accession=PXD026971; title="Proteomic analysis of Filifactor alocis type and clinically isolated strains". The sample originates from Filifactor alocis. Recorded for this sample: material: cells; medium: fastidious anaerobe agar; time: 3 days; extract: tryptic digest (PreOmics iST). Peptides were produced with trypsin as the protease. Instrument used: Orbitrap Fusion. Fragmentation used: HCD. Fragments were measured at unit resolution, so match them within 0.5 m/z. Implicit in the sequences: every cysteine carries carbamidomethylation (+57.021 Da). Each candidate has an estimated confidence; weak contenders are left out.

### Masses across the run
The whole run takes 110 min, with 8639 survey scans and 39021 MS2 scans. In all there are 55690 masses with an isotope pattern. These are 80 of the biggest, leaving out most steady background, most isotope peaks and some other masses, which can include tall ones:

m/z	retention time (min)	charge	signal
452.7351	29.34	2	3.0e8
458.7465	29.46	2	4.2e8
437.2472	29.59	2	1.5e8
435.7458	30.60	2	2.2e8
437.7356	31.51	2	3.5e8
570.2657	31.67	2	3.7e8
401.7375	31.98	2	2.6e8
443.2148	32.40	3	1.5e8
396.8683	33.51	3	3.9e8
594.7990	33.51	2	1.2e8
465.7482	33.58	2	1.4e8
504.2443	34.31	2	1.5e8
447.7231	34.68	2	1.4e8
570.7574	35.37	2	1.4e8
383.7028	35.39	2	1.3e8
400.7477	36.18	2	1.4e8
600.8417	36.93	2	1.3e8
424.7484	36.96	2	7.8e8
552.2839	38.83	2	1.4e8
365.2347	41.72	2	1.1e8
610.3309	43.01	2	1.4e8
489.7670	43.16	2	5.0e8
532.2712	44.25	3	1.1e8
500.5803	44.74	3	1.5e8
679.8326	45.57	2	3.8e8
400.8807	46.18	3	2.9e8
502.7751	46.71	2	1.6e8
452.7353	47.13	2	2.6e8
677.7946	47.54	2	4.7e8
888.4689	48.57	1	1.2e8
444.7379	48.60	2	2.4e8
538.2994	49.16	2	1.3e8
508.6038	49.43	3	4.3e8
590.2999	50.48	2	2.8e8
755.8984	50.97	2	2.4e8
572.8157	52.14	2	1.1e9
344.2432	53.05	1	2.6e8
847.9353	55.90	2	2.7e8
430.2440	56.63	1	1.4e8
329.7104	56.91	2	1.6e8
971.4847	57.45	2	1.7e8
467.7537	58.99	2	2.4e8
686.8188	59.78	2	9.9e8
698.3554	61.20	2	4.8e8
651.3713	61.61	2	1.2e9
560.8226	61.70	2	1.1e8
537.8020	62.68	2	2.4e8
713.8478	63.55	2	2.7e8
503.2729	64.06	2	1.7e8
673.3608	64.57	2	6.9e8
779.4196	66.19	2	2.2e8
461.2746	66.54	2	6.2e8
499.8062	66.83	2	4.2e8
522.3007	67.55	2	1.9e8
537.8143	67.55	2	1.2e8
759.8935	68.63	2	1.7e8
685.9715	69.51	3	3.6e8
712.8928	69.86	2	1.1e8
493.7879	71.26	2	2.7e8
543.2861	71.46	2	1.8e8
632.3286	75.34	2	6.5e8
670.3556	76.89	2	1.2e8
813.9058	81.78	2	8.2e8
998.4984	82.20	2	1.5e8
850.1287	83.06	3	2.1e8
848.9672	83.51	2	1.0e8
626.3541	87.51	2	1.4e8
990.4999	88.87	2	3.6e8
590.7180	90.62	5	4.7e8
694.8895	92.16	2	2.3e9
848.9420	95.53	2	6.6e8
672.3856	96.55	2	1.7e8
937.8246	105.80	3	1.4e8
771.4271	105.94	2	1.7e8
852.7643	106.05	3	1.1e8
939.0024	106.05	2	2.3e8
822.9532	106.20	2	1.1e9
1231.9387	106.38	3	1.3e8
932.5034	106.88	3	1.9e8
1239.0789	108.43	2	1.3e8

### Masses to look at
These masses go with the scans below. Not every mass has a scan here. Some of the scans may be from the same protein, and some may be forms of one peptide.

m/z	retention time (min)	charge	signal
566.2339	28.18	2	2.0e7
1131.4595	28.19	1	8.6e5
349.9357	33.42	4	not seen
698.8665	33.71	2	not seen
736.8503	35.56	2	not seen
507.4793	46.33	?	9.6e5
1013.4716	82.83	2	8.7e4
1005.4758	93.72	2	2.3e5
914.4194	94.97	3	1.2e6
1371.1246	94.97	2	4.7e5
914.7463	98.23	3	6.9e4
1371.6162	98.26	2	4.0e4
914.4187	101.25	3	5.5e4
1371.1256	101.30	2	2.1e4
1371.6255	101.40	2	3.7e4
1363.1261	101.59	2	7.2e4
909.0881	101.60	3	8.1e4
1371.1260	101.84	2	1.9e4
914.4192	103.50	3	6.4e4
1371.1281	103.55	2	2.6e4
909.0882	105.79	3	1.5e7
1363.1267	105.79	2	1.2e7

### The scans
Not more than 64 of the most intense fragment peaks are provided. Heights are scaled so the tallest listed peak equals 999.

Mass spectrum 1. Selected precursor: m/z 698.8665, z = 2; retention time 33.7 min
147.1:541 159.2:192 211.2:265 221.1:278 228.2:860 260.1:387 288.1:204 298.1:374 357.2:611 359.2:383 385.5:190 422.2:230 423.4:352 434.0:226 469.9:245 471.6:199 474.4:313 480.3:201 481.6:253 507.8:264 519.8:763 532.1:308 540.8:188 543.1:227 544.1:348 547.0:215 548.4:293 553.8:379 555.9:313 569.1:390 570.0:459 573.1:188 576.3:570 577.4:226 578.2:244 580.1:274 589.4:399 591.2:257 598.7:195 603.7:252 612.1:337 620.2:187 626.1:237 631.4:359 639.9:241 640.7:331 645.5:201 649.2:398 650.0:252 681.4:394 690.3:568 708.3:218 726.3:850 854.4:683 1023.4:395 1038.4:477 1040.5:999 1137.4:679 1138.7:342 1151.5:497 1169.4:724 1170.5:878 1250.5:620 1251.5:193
Best hit: VQEWKHDDVLK 0.99
Source protein: ABC transporter, substrate-binding protein, family 5 (HMPREF0389_00804, D6GQ29)
Annotation: 147.1 -> y1, 159.2 -> immonium W, 211.2 -> b2-NH3, 228.2 -> b2, 260.1 -> y2, 357.2 -> b3, 359.2 -> y3, 474.4 -> y4, 519.8 -> b8²⁺, 543.1 -> b4, 589.4 -> y5, 649.2 -> y10²⁺, 708.3 -> y6-H2O, 726.3 -> y6, 854.4 -> y7, 1038.4 -> b8, 1040.5 -> y8, 1137.4 -> b9, 1169.4 -> y9, 1250.5 -> b10, 1251.5 -> b10+i

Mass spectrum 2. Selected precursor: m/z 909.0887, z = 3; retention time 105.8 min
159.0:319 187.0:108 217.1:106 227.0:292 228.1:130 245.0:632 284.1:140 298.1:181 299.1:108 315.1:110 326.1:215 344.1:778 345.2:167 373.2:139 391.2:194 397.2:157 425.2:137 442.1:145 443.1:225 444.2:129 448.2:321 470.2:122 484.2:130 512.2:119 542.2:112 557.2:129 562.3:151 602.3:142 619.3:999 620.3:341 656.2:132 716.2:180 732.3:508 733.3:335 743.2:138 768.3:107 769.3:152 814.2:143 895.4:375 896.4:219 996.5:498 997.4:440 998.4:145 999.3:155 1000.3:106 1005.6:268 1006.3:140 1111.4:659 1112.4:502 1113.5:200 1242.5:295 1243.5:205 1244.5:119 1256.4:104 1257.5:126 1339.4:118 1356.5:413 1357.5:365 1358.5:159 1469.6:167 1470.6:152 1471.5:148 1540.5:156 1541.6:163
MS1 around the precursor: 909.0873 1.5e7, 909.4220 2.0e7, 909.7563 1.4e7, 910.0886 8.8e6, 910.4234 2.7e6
Best hit: EDVVSADPEGWALNMDTYIGNGPFK 0.99
Source protein: ABC transporter, substrate-binding protein, family 5 (HMPREF0389_00804, D6GQ29)
Annotation: 159.0 -> immonium W, 217.1 -> a2, 227.0 -> b2-H2O, 245.0 -> b2, 326.1 -> b3-H2O, 344.1 -> b3, 373.2 -> y3-H2O, 391.2 -> y3, 425.2 -> b4-H2O, 443.1 -> b4, 448.2 -> y4, 512.2 -> b5-H2O, 562.3 -> y5, 619.3 -> y6, 620.3 -> y6+i, 716.2 -> b7, 732.3 -> y7, 895.4 -> y8, 896.4 -> y8+i, 996.5 -> y9, 999.3 -> b10, 1000.3 -> b10+i, 1005.6 -> y18²⁺, 1111.4 -> y10, 1112.4 -> y10+i, 1242.5 -> y11, 1243.5 -> y11+i, 1256.4 -> b12, 1356.5 -> y12, 1357.5 -> y12+i, 1469.6 -> y13, 1470.6 -> y13+i, 1540.5 -> y14, 1541.6 -> y14+i

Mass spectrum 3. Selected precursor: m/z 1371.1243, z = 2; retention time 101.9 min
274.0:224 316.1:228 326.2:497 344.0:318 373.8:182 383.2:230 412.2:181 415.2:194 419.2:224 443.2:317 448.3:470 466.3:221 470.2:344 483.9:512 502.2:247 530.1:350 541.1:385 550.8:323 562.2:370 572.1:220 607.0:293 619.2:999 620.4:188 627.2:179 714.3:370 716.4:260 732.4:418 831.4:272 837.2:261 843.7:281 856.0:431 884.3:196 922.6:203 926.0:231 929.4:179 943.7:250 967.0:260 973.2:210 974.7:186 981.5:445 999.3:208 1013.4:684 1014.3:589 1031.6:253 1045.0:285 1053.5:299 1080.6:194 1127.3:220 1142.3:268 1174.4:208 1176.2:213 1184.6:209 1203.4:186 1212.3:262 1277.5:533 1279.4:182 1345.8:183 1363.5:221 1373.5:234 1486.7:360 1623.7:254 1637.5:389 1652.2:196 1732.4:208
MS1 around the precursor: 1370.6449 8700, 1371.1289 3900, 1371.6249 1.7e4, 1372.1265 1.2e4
Against scan 2, the neutral mass is about 15.99 Da heavier. The peaks in common include that scan's b3, b4, b10, y4, y5, y6 and y7. Shifted by that mass, divided by the ion's charge: scan 2's y18²⁺ to 1013.4.
Best hit: EDVVSADPEGWALNM(ox)DTYIGNGPFK 0.90
Source protein: ABC transporter, substrate-binding protein, family 5 (HMPREF0389_00804, D6GQ29)
Annotation: 316.1 -> a3, 344.0 -> b3, 415.2 -> a4, 443.2 -> b4, 448.3 -> y4, 502.2 -> a5, 530.1 -> b5, 562.2 -> y5, 619.2 -> y6, 620.4 -> y6+i, 714.3 -> y7-H2O, 732.4 -> y7, 999.3 -> b10, 1013.4 -> y18²⁺

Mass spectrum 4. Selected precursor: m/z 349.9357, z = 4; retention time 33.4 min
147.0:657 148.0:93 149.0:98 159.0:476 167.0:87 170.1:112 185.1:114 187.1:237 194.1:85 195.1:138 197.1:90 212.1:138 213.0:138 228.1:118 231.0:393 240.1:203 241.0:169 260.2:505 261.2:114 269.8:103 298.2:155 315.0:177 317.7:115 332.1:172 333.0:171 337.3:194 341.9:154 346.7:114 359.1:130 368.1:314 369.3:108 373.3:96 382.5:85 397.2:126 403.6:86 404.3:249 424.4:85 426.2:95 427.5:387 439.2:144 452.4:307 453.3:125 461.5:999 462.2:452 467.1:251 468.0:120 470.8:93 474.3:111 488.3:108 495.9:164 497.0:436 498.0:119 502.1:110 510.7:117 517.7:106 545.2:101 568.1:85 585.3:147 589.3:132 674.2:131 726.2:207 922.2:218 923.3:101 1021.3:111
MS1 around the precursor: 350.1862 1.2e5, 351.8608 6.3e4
The same neutral mass as scan 1, at another charge and at about the same time. Shared peaks include scan 1's b2, y1, y2, y3, y4, y5 and y6.
Best hit: VQEWKHDDVLK 0.99
Source protein: ABC transporter, substrate-binding protein, family 5 (HMPREF0389_00804, D6GQ29)
Annotation: 147.0 -> y1, 159.0 -> immonium W, 228.1 -> b2, 260.2 -> y2, 359.1 -> y3, 427.5 -> y7²⁺, 474.3 -> y4, 585.3 -> y9²⁺, 589.3 -> y5, 726.2 -> y6

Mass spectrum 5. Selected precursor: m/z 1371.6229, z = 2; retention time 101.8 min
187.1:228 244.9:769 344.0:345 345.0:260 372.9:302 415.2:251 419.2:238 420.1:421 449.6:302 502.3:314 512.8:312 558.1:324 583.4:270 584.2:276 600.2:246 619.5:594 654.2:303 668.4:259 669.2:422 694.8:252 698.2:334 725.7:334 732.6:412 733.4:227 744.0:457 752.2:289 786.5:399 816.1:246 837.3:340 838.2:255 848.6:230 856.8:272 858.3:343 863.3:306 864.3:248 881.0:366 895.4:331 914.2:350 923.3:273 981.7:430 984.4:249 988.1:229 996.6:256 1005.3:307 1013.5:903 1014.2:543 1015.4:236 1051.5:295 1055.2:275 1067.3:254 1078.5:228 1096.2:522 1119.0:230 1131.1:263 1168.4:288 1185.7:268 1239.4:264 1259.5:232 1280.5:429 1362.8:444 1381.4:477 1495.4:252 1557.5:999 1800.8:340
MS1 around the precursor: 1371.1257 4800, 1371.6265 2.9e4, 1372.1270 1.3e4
Best hit: EDVVSADPEGWALNM(ox)DTYIGNGPFK selected as M+1 0.45; else EDVVSADPEGWALN(deam)M(ox)DTYIGNGPFK 0.40
The 1 Da shift has two readings: isotope or deamidation.
Source protein: ABC transporter, substrate-binding protein, family 5 (HMPREF0389_00804, D6GQ29)
Annotation for the leading candidate: 244.9 -> b2, 344.0 -> b3, 415.2 -> a4, 619.5 -> y6, 698.2 -> b7-H2O, 732.6 -> y7, 895.4 -> y8, 996.6 -> y9, 1013.5 -> y18²⁺, 1168.4 -> b11-NH3, 1185.7 -> b11

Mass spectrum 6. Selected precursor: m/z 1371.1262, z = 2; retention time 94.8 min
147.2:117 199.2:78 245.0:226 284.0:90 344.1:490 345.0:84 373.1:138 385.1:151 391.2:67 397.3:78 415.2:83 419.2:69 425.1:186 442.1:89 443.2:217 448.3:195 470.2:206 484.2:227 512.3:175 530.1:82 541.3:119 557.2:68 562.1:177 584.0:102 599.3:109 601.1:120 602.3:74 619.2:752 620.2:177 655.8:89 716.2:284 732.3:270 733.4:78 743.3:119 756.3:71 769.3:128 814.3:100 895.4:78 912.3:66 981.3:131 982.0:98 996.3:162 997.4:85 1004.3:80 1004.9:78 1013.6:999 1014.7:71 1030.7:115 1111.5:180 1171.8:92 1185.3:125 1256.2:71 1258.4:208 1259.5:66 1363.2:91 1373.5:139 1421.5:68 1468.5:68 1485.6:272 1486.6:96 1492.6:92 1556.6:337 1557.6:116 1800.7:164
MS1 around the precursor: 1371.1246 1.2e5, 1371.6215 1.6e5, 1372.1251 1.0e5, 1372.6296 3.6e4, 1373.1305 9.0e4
The same precursor as scan 3, but 7 min earlier. The peaks in common include scan 3's b3, b4, b5, y4, y5, y6, y7 and y18²⁺.
Best hit: EDVVSADPEGWALNM(ox)DTYIGNGPFK 0.99
Source protein: ABC transporter, substrate-binding protein, family 5 (HMPREF0389_00804, D6GQ29)
Annotation: 147.2 -> y1, 245.0 -> b2, 344.1 -> b3, 373.1 -> y3-H2O, 391.2 -> y3, 415.2 -> a4, 425.1 -> b4-H2O, 443.2 -> b4, 448.3 -> y4, 530.1 -> b5, 562.1 -> y5, 601.1 -> b6, 619.2 -> y6, 620.2 -> y6+i, 716.2 -> b7, 732.3 -> y7, 733.4 -> y7+i, 743.3 -> y13²⁺, 895.4 -> y8, 981.3 -> b10-H2O, 996.3 -> y9, 997.4 -> y9+i, 1004.3 -> y18-H2O²⁺, 1013.6 -> y18²⁺, 1111.5 -> y10, 1185.3 -> b11, 1258.4 -> y11, 1259.5 -> y11+i, 1468.5 -> y13-NH3, 1485.6 -> y13, 1486.6 -> y13+i, 1556.6 -> y14, 1557.6 -> y14+i

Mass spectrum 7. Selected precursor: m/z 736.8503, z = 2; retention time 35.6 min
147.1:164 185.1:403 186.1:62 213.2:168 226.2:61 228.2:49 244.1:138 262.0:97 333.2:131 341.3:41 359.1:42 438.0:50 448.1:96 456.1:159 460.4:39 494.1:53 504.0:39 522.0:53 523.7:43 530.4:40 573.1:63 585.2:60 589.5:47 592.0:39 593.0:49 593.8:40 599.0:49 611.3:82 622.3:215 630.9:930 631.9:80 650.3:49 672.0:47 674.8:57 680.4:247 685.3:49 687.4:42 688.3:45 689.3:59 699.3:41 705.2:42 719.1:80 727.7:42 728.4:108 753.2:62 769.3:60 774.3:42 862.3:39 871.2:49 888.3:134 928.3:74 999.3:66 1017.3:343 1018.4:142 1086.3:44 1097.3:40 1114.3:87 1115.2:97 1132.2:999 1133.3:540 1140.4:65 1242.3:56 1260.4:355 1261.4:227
Best hit: LVKN(deam)ENYYDADK 0.99
Source protein: ABC transporter, substrate-binding protein, family 5 (HMPREF0389_00804, D6GQ29)
Annotation: 147.1 -> y1, 185.1 -> a2, 213.2 -> b2, 244.1 -> y2-H2O, 262.0 -> y2, 333.2 -> y3, 438.0 -> b4-H2O, 448.1 -> y4, 456.1 -> b4, 585.2 -> b5, 611.3 -> y5, 630.9 -> y10²⁺, 680.4 -> y11²⁺, 699.3 -> b6, 774.3 -> y6, 862.3 -> b7, 871.2 -> y7-NH3, 888.3 -> y7, 999.3 -> y8-H2O, 1017.3 -> y8, 1018.4 -> y8+i, 1114.3 -> y9-H2O, 1115.2 -> y9-NH3, 1132.2 -> y9, 1133.3 -> y9+i, 1140.4 -> b9, 1242.3 -> y10-H2O, 1260.4 -> y10, 1261.4 -> y10+i

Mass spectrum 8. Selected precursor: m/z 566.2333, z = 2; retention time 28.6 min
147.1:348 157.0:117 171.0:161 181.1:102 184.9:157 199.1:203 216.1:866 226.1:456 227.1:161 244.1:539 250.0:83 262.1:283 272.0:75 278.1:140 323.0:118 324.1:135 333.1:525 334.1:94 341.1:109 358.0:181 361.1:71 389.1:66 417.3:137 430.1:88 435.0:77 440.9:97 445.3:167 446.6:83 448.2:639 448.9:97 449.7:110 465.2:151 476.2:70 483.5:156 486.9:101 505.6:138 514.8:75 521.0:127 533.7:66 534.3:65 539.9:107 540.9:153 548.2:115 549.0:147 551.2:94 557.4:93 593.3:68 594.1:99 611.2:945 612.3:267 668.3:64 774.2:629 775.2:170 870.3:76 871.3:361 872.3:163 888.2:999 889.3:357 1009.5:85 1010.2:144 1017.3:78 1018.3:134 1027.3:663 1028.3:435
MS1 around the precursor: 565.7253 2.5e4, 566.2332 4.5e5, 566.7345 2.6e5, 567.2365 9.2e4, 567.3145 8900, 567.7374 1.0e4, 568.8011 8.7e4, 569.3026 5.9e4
Against scan 7, the neutral mass is about 341.23 Da lighter. Shared peaks include scan 7's y1, y2, y3, y4, y5, y6, y7 and y8. Shifted by that mass: that scan's b5 to 244.1 (b2 here), b6 to 358.0 (b3 here), b7 to 521.0 (b4 here).
Best hit: NENYYDADK 0.99
Source protein: ABC transporter, substrate-binding protein, family 5 (HMPREF0389_00804, D6GQ29)
Annotation: 147.1 -> y1, 216.1 -> a2, 226.1 -> b2-H2O, 244.1 -> b2, 262.1 -> y2, 333.1 -> y3, 341.1 -> b3-NH3, 358.0 -> b3, 448.2 -> y4, 521.0 -> b4, 557.4 -> parent-H2O²⁺, 593.3 -> y5-H2O, 611.2 -> y5, 612.3 -> y5+i, 774.2 -> y6, 775.2 -> y6+i, 871.3 -> y7-NH3, 872.3 -> y7-NH3+i, 888.2 -> y7, 889.3 -> y7+i, 1017.3 -> y8

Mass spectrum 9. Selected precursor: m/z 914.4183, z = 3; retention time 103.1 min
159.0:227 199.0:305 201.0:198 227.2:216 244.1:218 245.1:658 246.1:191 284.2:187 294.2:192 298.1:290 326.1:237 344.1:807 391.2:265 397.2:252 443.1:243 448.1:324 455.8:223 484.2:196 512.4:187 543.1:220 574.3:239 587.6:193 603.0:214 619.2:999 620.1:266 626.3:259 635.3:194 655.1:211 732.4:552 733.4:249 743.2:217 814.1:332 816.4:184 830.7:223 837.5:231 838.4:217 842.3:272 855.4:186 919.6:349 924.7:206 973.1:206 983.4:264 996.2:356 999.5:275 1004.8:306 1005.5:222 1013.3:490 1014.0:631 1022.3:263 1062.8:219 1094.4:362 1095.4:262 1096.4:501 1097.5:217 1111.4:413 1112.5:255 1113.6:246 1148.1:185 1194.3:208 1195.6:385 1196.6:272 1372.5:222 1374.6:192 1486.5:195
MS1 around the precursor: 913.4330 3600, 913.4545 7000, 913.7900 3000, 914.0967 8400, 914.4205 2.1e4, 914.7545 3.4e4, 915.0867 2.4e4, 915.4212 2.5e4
Same neutral mass as scan 3, at another charge. Recurring here: that scan's b3, b4, b10, y4, y6, y7 and y18²⁺.
Best hit: EDVVSADPEGWALNM(ox)DTYIGNGPFK 0.99
Source protein: ABC transporter, substrate-binding protein, family 5 (HMPREF0389_00804, D6GQ29)
Annotation: 159.0 -> immonium W, 227.2 -> b2-H2O, 245.1 -> b2, 294.2 -> y2, 326.1 -> b3-H2O, 344.1 -> b3, 391.2 -> y3, 443.1 -> b4, 448.1 -> y4, 512.4 -> b5-H2O, 619.2 -> y6, 620.1 -> y6+i, 732.4 -> y7, 733.4 -> y7+i, 743.2 -> y13²⁺, 996.2 -> y9 or b18-H2O²⁺, 999.5 -> b10, 1005.5 -> b18²⁺, 1013.3 -> y18²⁺, 1111.4 -> y10, 1112.5 -> y10+i, 1372.5 -> y12

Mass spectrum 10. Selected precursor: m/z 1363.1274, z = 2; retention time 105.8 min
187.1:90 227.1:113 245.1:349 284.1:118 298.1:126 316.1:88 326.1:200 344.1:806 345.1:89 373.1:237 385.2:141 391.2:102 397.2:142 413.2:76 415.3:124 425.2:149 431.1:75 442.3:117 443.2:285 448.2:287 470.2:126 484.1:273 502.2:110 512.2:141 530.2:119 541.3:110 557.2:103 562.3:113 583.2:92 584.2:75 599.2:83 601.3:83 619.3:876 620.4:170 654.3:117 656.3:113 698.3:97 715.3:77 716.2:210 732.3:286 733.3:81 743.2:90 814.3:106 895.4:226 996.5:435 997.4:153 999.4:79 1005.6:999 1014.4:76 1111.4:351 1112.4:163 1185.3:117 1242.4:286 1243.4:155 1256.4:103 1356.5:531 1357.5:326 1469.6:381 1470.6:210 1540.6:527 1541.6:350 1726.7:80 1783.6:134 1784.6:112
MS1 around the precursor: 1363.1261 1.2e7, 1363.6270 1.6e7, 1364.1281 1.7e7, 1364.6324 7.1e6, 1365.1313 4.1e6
The same neutral mass as scan 2, at another charge and at about the same time. Shared peaks include that scan's y8, y9, y10, y11, y12, y13, y14 and y18²⁺.
Best hit: EDVVSADPEGWALNMDTYIGNGPFK 0.99
Source protein: ABC transporter, substrate-binding protein, family 5 (HMPREF0389_00804, D6GQ29)
Annotation: 227.1 -> b2-H2O, 245.1 -> b2, 316.1 -> a3, 326.1 -> b3-H2O, 344.1 -> b3, 373.1 -> y3-H2O, 391.2 -> y3, 425.2 -> b4-H2O, 431.1 -> y4-NH3, 443.2 -> b4, 448.2 -> y4, 502.2 -> a5, 512.2 -> b5-H2O, 530.2 -> b5, 562.3 -> y5, 583.2 -> b6-H2O, 601.3 -> b6 or y6-H2O, 619.3 -> y6, 620.4 -> y6+i, 698.3 -> b7-H2O, 715.3 -> y7-NH3, 716.2 -> b7, 732.3 -> y7, 733.3 -> y7+i, 895.4 -> y8, 996.5 -> y9, 997.4 -> y9+i, 999.4 -> b10, 1005.6 -> y18²⁺, 1111.4 -> y10, 1112.4 -> y10+i, 1185.3 -> b11, 1242.4 -> y11, 1243.4 -> y11+i, 1256.4 -> b12, 1356.5 -> y12, 1357.5 -> y12+i, 1469.6 -> y13, 1470.6 -> y13+i, 1540.6 -> y14, 1541.6 -> y14+i, 1726.7 -> y15, 1783.6 -> y16, 1784.6 -> y16+i

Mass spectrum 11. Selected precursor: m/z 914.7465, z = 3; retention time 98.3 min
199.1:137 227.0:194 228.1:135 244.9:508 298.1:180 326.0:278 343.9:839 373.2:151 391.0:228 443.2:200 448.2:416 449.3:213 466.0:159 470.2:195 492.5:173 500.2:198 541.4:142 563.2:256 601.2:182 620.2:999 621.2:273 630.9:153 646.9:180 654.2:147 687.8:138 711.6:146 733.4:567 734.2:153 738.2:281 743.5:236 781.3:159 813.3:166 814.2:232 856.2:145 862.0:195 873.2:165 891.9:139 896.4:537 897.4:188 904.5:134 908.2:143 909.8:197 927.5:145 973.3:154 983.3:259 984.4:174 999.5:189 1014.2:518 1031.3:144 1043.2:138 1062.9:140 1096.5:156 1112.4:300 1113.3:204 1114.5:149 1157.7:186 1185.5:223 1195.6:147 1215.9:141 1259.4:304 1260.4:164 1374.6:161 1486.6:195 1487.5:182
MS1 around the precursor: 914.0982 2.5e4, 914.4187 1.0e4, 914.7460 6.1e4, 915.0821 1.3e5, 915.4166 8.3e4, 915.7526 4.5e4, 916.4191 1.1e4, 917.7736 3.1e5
Relative to scan 6, this peptide measures about 0.98 Da heavier. The peaks in common include that scan's b2, b3, b4, b6, b11, y3 and y4.
Best hit: EDVVSADPEGWALNM(ox)DTYIGN(deam)GPFK 0.98
Source protein: ABC transporter, substrate-binding protein, family 5 (HMPREF0389_00804, D6GQ29)
Annotation: 227.0 -> b2-H2O, 244.9 -> b2, 326.0 -> b3-H2O, 343.9 -> b3, 391.0 -> y3, 443.2 -> b4, 448.2 -> y4, 563.2 -> y5, 601.2 -> b6, 620.2 -> y6, 621.2 -> y6+i, 733.4 -> y7, 734.2 -> y7+i, 813.3 -> b8, 873.2 -> b16²⁺, 896.4 -> y8, 897.4 -> y8+i, 999.5 -> b10, 1014.2 -> y18²⁺, 1112.4 -> y10, 1113.3 -> y10+i, 1185.5 -> b11, 1259.4 -> y11, 1260.4 -> y11+i, 1486.6 -> y13, 1487.5 -> y13+i

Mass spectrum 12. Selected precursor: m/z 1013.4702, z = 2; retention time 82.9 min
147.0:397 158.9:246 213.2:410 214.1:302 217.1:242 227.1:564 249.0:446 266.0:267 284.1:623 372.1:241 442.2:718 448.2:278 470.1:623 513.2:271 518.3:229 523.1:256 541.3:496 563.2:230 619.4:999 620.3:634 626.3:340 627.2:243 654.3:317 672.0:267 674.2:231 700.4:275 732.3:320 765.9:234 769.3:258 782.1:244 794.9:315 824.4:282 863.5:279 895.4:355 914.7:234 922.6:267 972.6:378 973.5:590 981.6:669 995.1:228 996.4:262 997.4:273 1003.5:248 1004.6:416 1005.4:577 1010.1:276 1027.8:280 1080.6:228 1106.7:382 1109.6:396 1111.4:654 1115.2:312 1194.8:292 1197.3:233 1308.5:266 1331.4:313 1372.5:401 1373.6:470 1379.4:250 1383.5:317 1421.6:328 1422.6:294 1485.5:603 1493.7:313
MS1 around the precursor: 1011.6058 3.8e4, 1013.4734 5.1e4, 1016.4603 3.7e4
Relative to scan 9, the neutral mass is about 715.31 Da lighter. The peaks in common include scan 9's y4, y6, y7, y10 and y12. Moved by the same mass: scan 9's b10 to 284.1 (b3 here).
Best hit: PEGWALNM(ox)DTYIGNGPFK 0.99
Source protein: ABC transporter, substrate-binding protein, family 5 (HMPREF0389_00804, D6GQ29)
Annotation: 147.0 -> y1, 158.9 -> immonium W, 227.1 -> b2, 266.0 -> b3-H2O, 284.1 -> b3, 448.2 -> y4, 470.1 -> b4, 513.2 -> a5, 523.1 -> b5-H2O, 541.3 -> b5, 619.4 -> y6, 626.3 -> a6, 654.3 -> b6, 732.3 -> y7, 895.4 -> y8, 996.4 -> y9, 1004.6 -> parent-H2O²⁺, 1111.4 -> y10, 1372.5 -> y12, 1485.5 -> y13

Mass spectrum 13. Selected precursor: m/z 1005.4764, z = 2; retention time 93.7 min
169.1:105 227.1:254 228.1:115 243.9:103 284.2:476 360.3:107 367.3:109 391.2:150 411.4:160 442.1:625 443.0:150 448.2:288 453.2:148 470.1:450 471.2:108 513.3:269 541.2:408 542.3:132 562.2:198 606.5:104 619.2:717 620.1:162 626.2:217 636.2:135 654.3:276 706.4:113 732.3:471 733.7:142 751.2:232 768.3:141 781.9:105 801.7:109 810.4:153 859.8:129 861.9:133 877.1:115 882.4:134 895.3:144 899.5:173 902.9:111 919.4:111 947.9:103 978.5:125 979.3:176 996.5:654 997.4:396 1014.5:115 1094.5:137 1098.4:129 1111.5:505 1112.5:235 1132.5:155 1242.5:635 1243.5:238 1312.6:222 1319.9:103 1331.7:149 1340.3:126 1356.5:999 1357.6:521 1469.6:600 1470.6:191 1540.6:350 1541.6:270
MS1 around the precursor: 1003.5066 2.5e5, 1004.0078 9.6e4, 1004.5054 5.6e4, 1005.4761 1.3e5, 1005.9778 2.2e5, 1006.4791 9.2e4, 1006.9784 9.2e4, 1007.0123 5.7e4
Relative to scan 12, this peptide measures about 15.99 Da lighter. Shared peaks include that scan's b4, b5, b6, y4, y6, y7, y8 and y10. Moved by the same mass: scan 12's y12 to 1356.5, y13 to 1469.6.
Best hit: PEGWALNMDTYIGNGPFK 0.99
Source protein: ABC transporter, substrate-binding protein, family 5 (HMPREF0389_00804, D6GQ29)
Annotation: 227.1 -> b2, 284.2 -> b3, 391.2 -> y3, 442.1 -> a4, 448.2 -> y4, 453.2 -> b4-NH3, 470.1 -> b4, 471.2 -> b4+i, 541.2 -> b5, 542.3 -> b5+i, 562.2 -> y5, 619.2 -> y6, 620.1 -> y6+i, 626.2 -> a6, 636.2 -> b6-H2O, 654.3 -> b6, 732.3 -> y7, 751.2 -> b7-NH3, 768.3 -> b7, 882.4 -> b8-NH3, 895.3 -> y8, 978.5 -> y9-H2O, 1014.5 -> b9, 1094.5 -> y10-NH3, 1098.4 -> b10-NH3, 1111.5 -> y10, 1112.5 -> y10+i, 1242.5 -> y11, 1243.5 -> y11+i, 1356.5 -> y12, 1357.6 -> y12+i, 1469.6 -> y13, 1470.6 -> y13+i, 1540.6 -> y14, 1541.6 -> y14+i

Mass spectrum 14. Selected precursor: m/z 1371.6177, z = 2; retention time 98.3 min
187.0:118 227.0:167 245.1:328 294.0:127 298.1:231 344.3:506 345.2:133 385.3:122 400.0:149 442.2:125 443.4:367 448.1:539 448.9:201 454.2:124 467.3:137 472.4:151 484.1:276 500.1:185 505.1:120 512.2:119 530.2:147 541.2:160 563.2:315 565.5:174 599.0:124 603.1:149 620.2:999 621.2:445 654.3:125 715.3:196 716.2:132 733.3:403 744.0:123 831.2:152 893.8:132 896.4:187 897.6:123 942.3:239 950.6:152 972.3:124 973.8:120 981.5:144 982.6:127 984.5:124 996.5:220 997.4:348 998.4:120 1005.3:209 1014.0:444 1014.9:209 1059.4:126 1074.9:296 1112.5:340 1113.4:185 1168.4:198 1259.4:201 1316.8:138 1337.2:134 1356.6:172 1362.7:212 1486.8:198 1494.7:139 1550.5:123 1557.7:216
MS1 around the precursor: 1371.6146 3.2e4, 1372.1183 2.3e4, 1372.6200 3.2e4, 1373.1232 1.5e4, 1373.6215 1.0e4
Same neutral mass as scan 11, in a different charge state and at about the same time. Shared peaks include that scan's y4, y5, y6, y7, y8, y10, y11 and y18²⁺.
Best hit: EDVVSADPEGWALNM(ox)DTYIGN(deam)GPFK 0.98
Source protein: ABC transporter, substrate-binding protein, family 5 (HMPREF0389_00804, D6GQ29)
Annotation: 227.0 -> b2-H2O, 245.1 -> b2, 294.0 -> y2, 448.1 -> y4, 512.2 -> b5-H2O, 530.2 -> b5, 563.2 -> y5, 620.2 -> y6, 621.2 -> y6+i, 715.3 -> y7-H2O, 733.3 -> y7, 744.0 -> y13²⁺, 896.4 -> y8, 942.3 -> b9, 997.4 -> y9, 998.4 -> y9+i, 1014.0 -> y18²⁺, 1112.5 -> y10, 1113.4 -> y10+i, 1259.4 -> y11, 1362.7 -> parent-H2O²⁺, 1557.7 -> y14

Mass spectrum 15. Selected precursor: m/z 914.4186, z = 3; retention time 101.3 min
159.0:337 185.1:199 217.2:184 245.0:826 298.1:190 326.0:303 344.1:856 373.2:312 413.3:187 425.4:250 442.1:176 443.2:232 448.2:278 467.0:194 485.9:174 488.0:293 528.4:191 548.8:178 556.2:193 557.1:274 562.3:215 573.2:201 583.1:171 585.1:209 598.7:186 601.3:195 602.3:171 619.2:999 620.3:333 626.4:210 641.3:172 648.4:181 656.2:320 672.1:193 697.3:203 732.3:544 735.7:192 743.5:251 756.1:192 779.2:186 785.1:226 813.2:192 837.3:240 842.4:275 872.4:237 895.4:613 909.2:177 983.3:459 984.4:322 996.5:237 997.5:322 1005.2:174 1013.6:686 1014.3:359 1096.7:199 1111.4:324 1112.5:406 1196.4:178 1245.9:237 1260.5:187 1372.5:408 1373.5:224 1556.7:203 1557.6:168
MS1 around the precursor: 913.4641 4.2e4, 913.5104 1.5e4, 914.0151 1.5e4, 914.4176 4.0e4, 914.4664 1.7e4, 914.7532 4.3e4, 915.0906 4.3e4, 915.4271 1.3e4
The same neutral mass as scan 3, at another charge. The peaks in common include that scan's b3, b4, y4, y5, y6, y7 and y18²⁺.
Best hit: EDVVSADPEGWALNM(ox)DTYIGNGPFK 0.99
Source protein: ABC transporter, substrate-binding protein, family 5 (HMPREF0389_00804, D6GQ29)
Annotation: 159.0 -> immonium W, 245.0 -> b2, 326.0 -> b3-H2O, 344.1 -> b3, 373.2 -> y3-H2O, 443.2 -> b4, 448.2 -> y4, 556.2 -> y10²⁺, 562.3 -> y5, 573.2 -> a6, 583.1 -> b6-H2O, 601.3 -> b6 or y6-H2O, 619.2 -> y6, 620.3 -> y6+i, 732.3 -> y7, 743.5 -> y13²⁺, 779.2 -> y14²⁺, 813.2 -> b8, 872.4 -> y15²⁺, 895.4 -> y8, 996.5 -> y9, 1013.6 -> y18²⁺, 1111.4 -> y10, 1372.5 -> y12, 1373.5 -> y12+i, 1556.7 -> y14, 1557.6 -> y14+i

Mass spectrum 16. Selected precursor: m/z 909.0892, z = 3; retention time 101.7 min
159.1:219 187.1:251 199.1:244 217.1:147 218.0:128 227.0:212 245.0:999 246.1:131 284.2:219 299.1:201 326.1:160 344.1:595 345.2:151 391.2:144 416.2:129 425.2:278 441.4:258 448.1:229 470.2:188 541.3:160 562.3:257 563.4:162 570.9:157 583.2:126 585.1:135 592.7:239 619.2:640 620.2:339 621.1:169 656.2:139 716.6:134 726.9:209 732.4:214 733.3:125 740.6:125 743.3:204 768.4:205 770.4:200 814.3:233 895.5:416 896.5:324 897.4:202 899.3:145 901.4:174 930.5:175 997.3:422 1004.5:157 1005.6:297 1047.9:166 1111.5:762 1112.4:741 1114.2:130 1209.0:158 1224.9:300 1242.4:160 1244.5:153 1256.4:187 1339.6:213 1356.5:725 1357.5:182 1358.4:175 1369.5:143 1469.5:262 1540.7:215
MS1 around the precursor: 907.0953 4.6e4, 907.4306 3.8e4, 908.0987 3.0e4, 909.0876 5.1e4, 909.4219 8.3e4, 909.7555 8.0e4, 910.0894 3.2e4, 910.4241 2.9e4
The same precursor as scan 2, but 4 min earlier. Shared peaks include that scan's y7, y8, y10, y11, y12, y13, y14 and y18²⁺.
Best hit: EDVVSADPEGWALNMDTYIGNGPFK 0.99
Source protein: ABC transporter, substrate-binding protein, family 5 (HMPREF0389_00804, D6GQ29)
Annotation: 159.1 -> immonium W, 217.1 -> a2, 227.0 -> b2-H2O, 245.0 -> b2, 326.1 -> b3-H2O, 344.1 -> b3, 391.2 -> y3, 425.2 -> b4-H2O, 448.1 -> y4, 562.3 -> y5, 583.2 -> b6-H2O, 619.2 -> y6, 620.2 -> y6+i, 732.4 -> y7, 733.3 -> y7+i, 895.5 -> y8, 997.3 -> b18²⁺, 1005.6 -> y18²⁺, 1111.5 -> y10, 1242.4 -> y11, 1256.4 -> b12, 1339.6 -> y12-NH3, 1356.5 -> y12, 1357.5 -> y12+i, 1369.5 -> b13, 1469.5 -> y13, 1540.7 -> y14

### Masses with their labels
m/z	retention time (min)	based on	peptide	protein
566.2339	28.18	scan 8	NENYYDADK	ABC transporter, substrate-binding protein, family 5 (D6GQ29)
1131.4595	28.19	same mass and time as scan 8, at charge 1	NENYYDADK	ABC transporter, substrate-binding protein, family 5 (D6GQ29)
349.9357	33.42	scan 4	VQEWKHDDVLK	ABC transporter, substrate-binding protein, family 5 (D6GQ29)
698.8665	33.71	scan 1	VQEWKHDDVLK	ABC transporter, substrate-binding protein, family 5 (D6GQ29)
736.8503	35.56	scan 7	LVKN(deam)ENYYDADK	ABC transporter, substrate-binding protein, family 5 (D6GQ29)
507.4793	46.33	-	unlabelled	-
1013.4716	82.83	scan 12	PEGWALNM(ox)DTYIGNGPFK	ABC transporter, substrate-binding protein, family 5 (D6GQ29)
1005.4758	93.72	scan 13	PEGWALNMDTYIGNGPFK	ABC transporter, substrate-binding protein, family 5 (D6GQ29)
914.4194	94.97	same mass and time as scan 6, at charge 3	EDVVSADPEGWALNM(ox)DTYIGNGPFK	ABC transporter, substrate-binding protein, family 5 (D6GQ29)
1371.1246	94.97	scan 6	EDVVSADPEGWALNM(ox)DTYIGNGPFK	ABC transporter, substrate-binding protein, family 5 (D6GQ29)
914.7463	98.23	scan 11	EDVVSADPEGWALNM(ox)DTYIGN(deam)GPFK	ABC transporter, substrate-binding protein, family 5 (D6GQ29)
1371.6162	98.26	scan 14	EDVVSADPEGWALNM(ox)DTYIGN(deam)GPFK	ABC transporter, substrate-binding protein, family 5 (D6GQ29)
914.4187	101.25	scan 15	EDVVSADPEGWALNM(ox)DTYIGNGPFK	ABC transporter, substrate-binding protein, family 5 (D6GQ29)
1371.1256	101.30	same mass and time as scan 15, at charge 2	EDVVSADPEGWALNM(ox)DTYIGNGPFK	ABC transporter, substrate-binding protein, family 5 (D6GQ29)
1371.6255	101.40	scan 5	EDVVSADPEGWALNM(ox)DTYIGNGPFK selected as M+1 (uncertain)	ABC transporter, substrate-binding protein, family 5 (D6GQ29)
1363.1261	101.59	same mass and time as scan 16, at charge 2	EDVVSADPEGWALNMDTYIGNGPFK	ABC transporter, substrate-binding protein, family 5 (D6GQ29)
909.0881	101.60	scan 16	EDVVSADPEGWALNMDTYIGNGPFK	ABC transporter, substrate-binding protein, family 5 (D6GQ29)
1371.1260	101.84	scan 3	EDVVSADPEGWALNM(ox)DTYIGNGPFK	ABC transporter, substrate-binding protein, family 5 (D6GQ29)
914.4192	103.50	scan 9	EDVVSADPEGWALNM(ox)DTYIGNGPFK	ABC transporter, substrate-binding protein, family 5 (D6GQ29)
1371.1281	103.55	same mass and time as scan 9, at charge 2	EDVVSADPEGWALNM(ox)DTYIGNGPFK	ABC transporter, substrate-binding protein, family 5 (D6GQ29)
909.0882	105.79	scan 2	EDVVSADPEGWALNMDTYIGNGPFK	ABC transporter, substrate-binding protein, family 5 (D6GQ29)
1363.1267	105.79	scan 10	EDVVSADPEGWALNMDTYIGNGPFK	ABC transporter, substrate-binding protein, family 5 (D6GQ29)

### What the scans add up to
- Scans 1, 2, 3, 4, 5, 6, 7, 8, 9, 10, 11, 12, 13, 14, 15 and 16: 5 peptides of ABC transporter, substrate-binding protein, family 5 (HMPREF0389_00804, D6GQ29). These scans cover residues 191-238 of its 543 residues.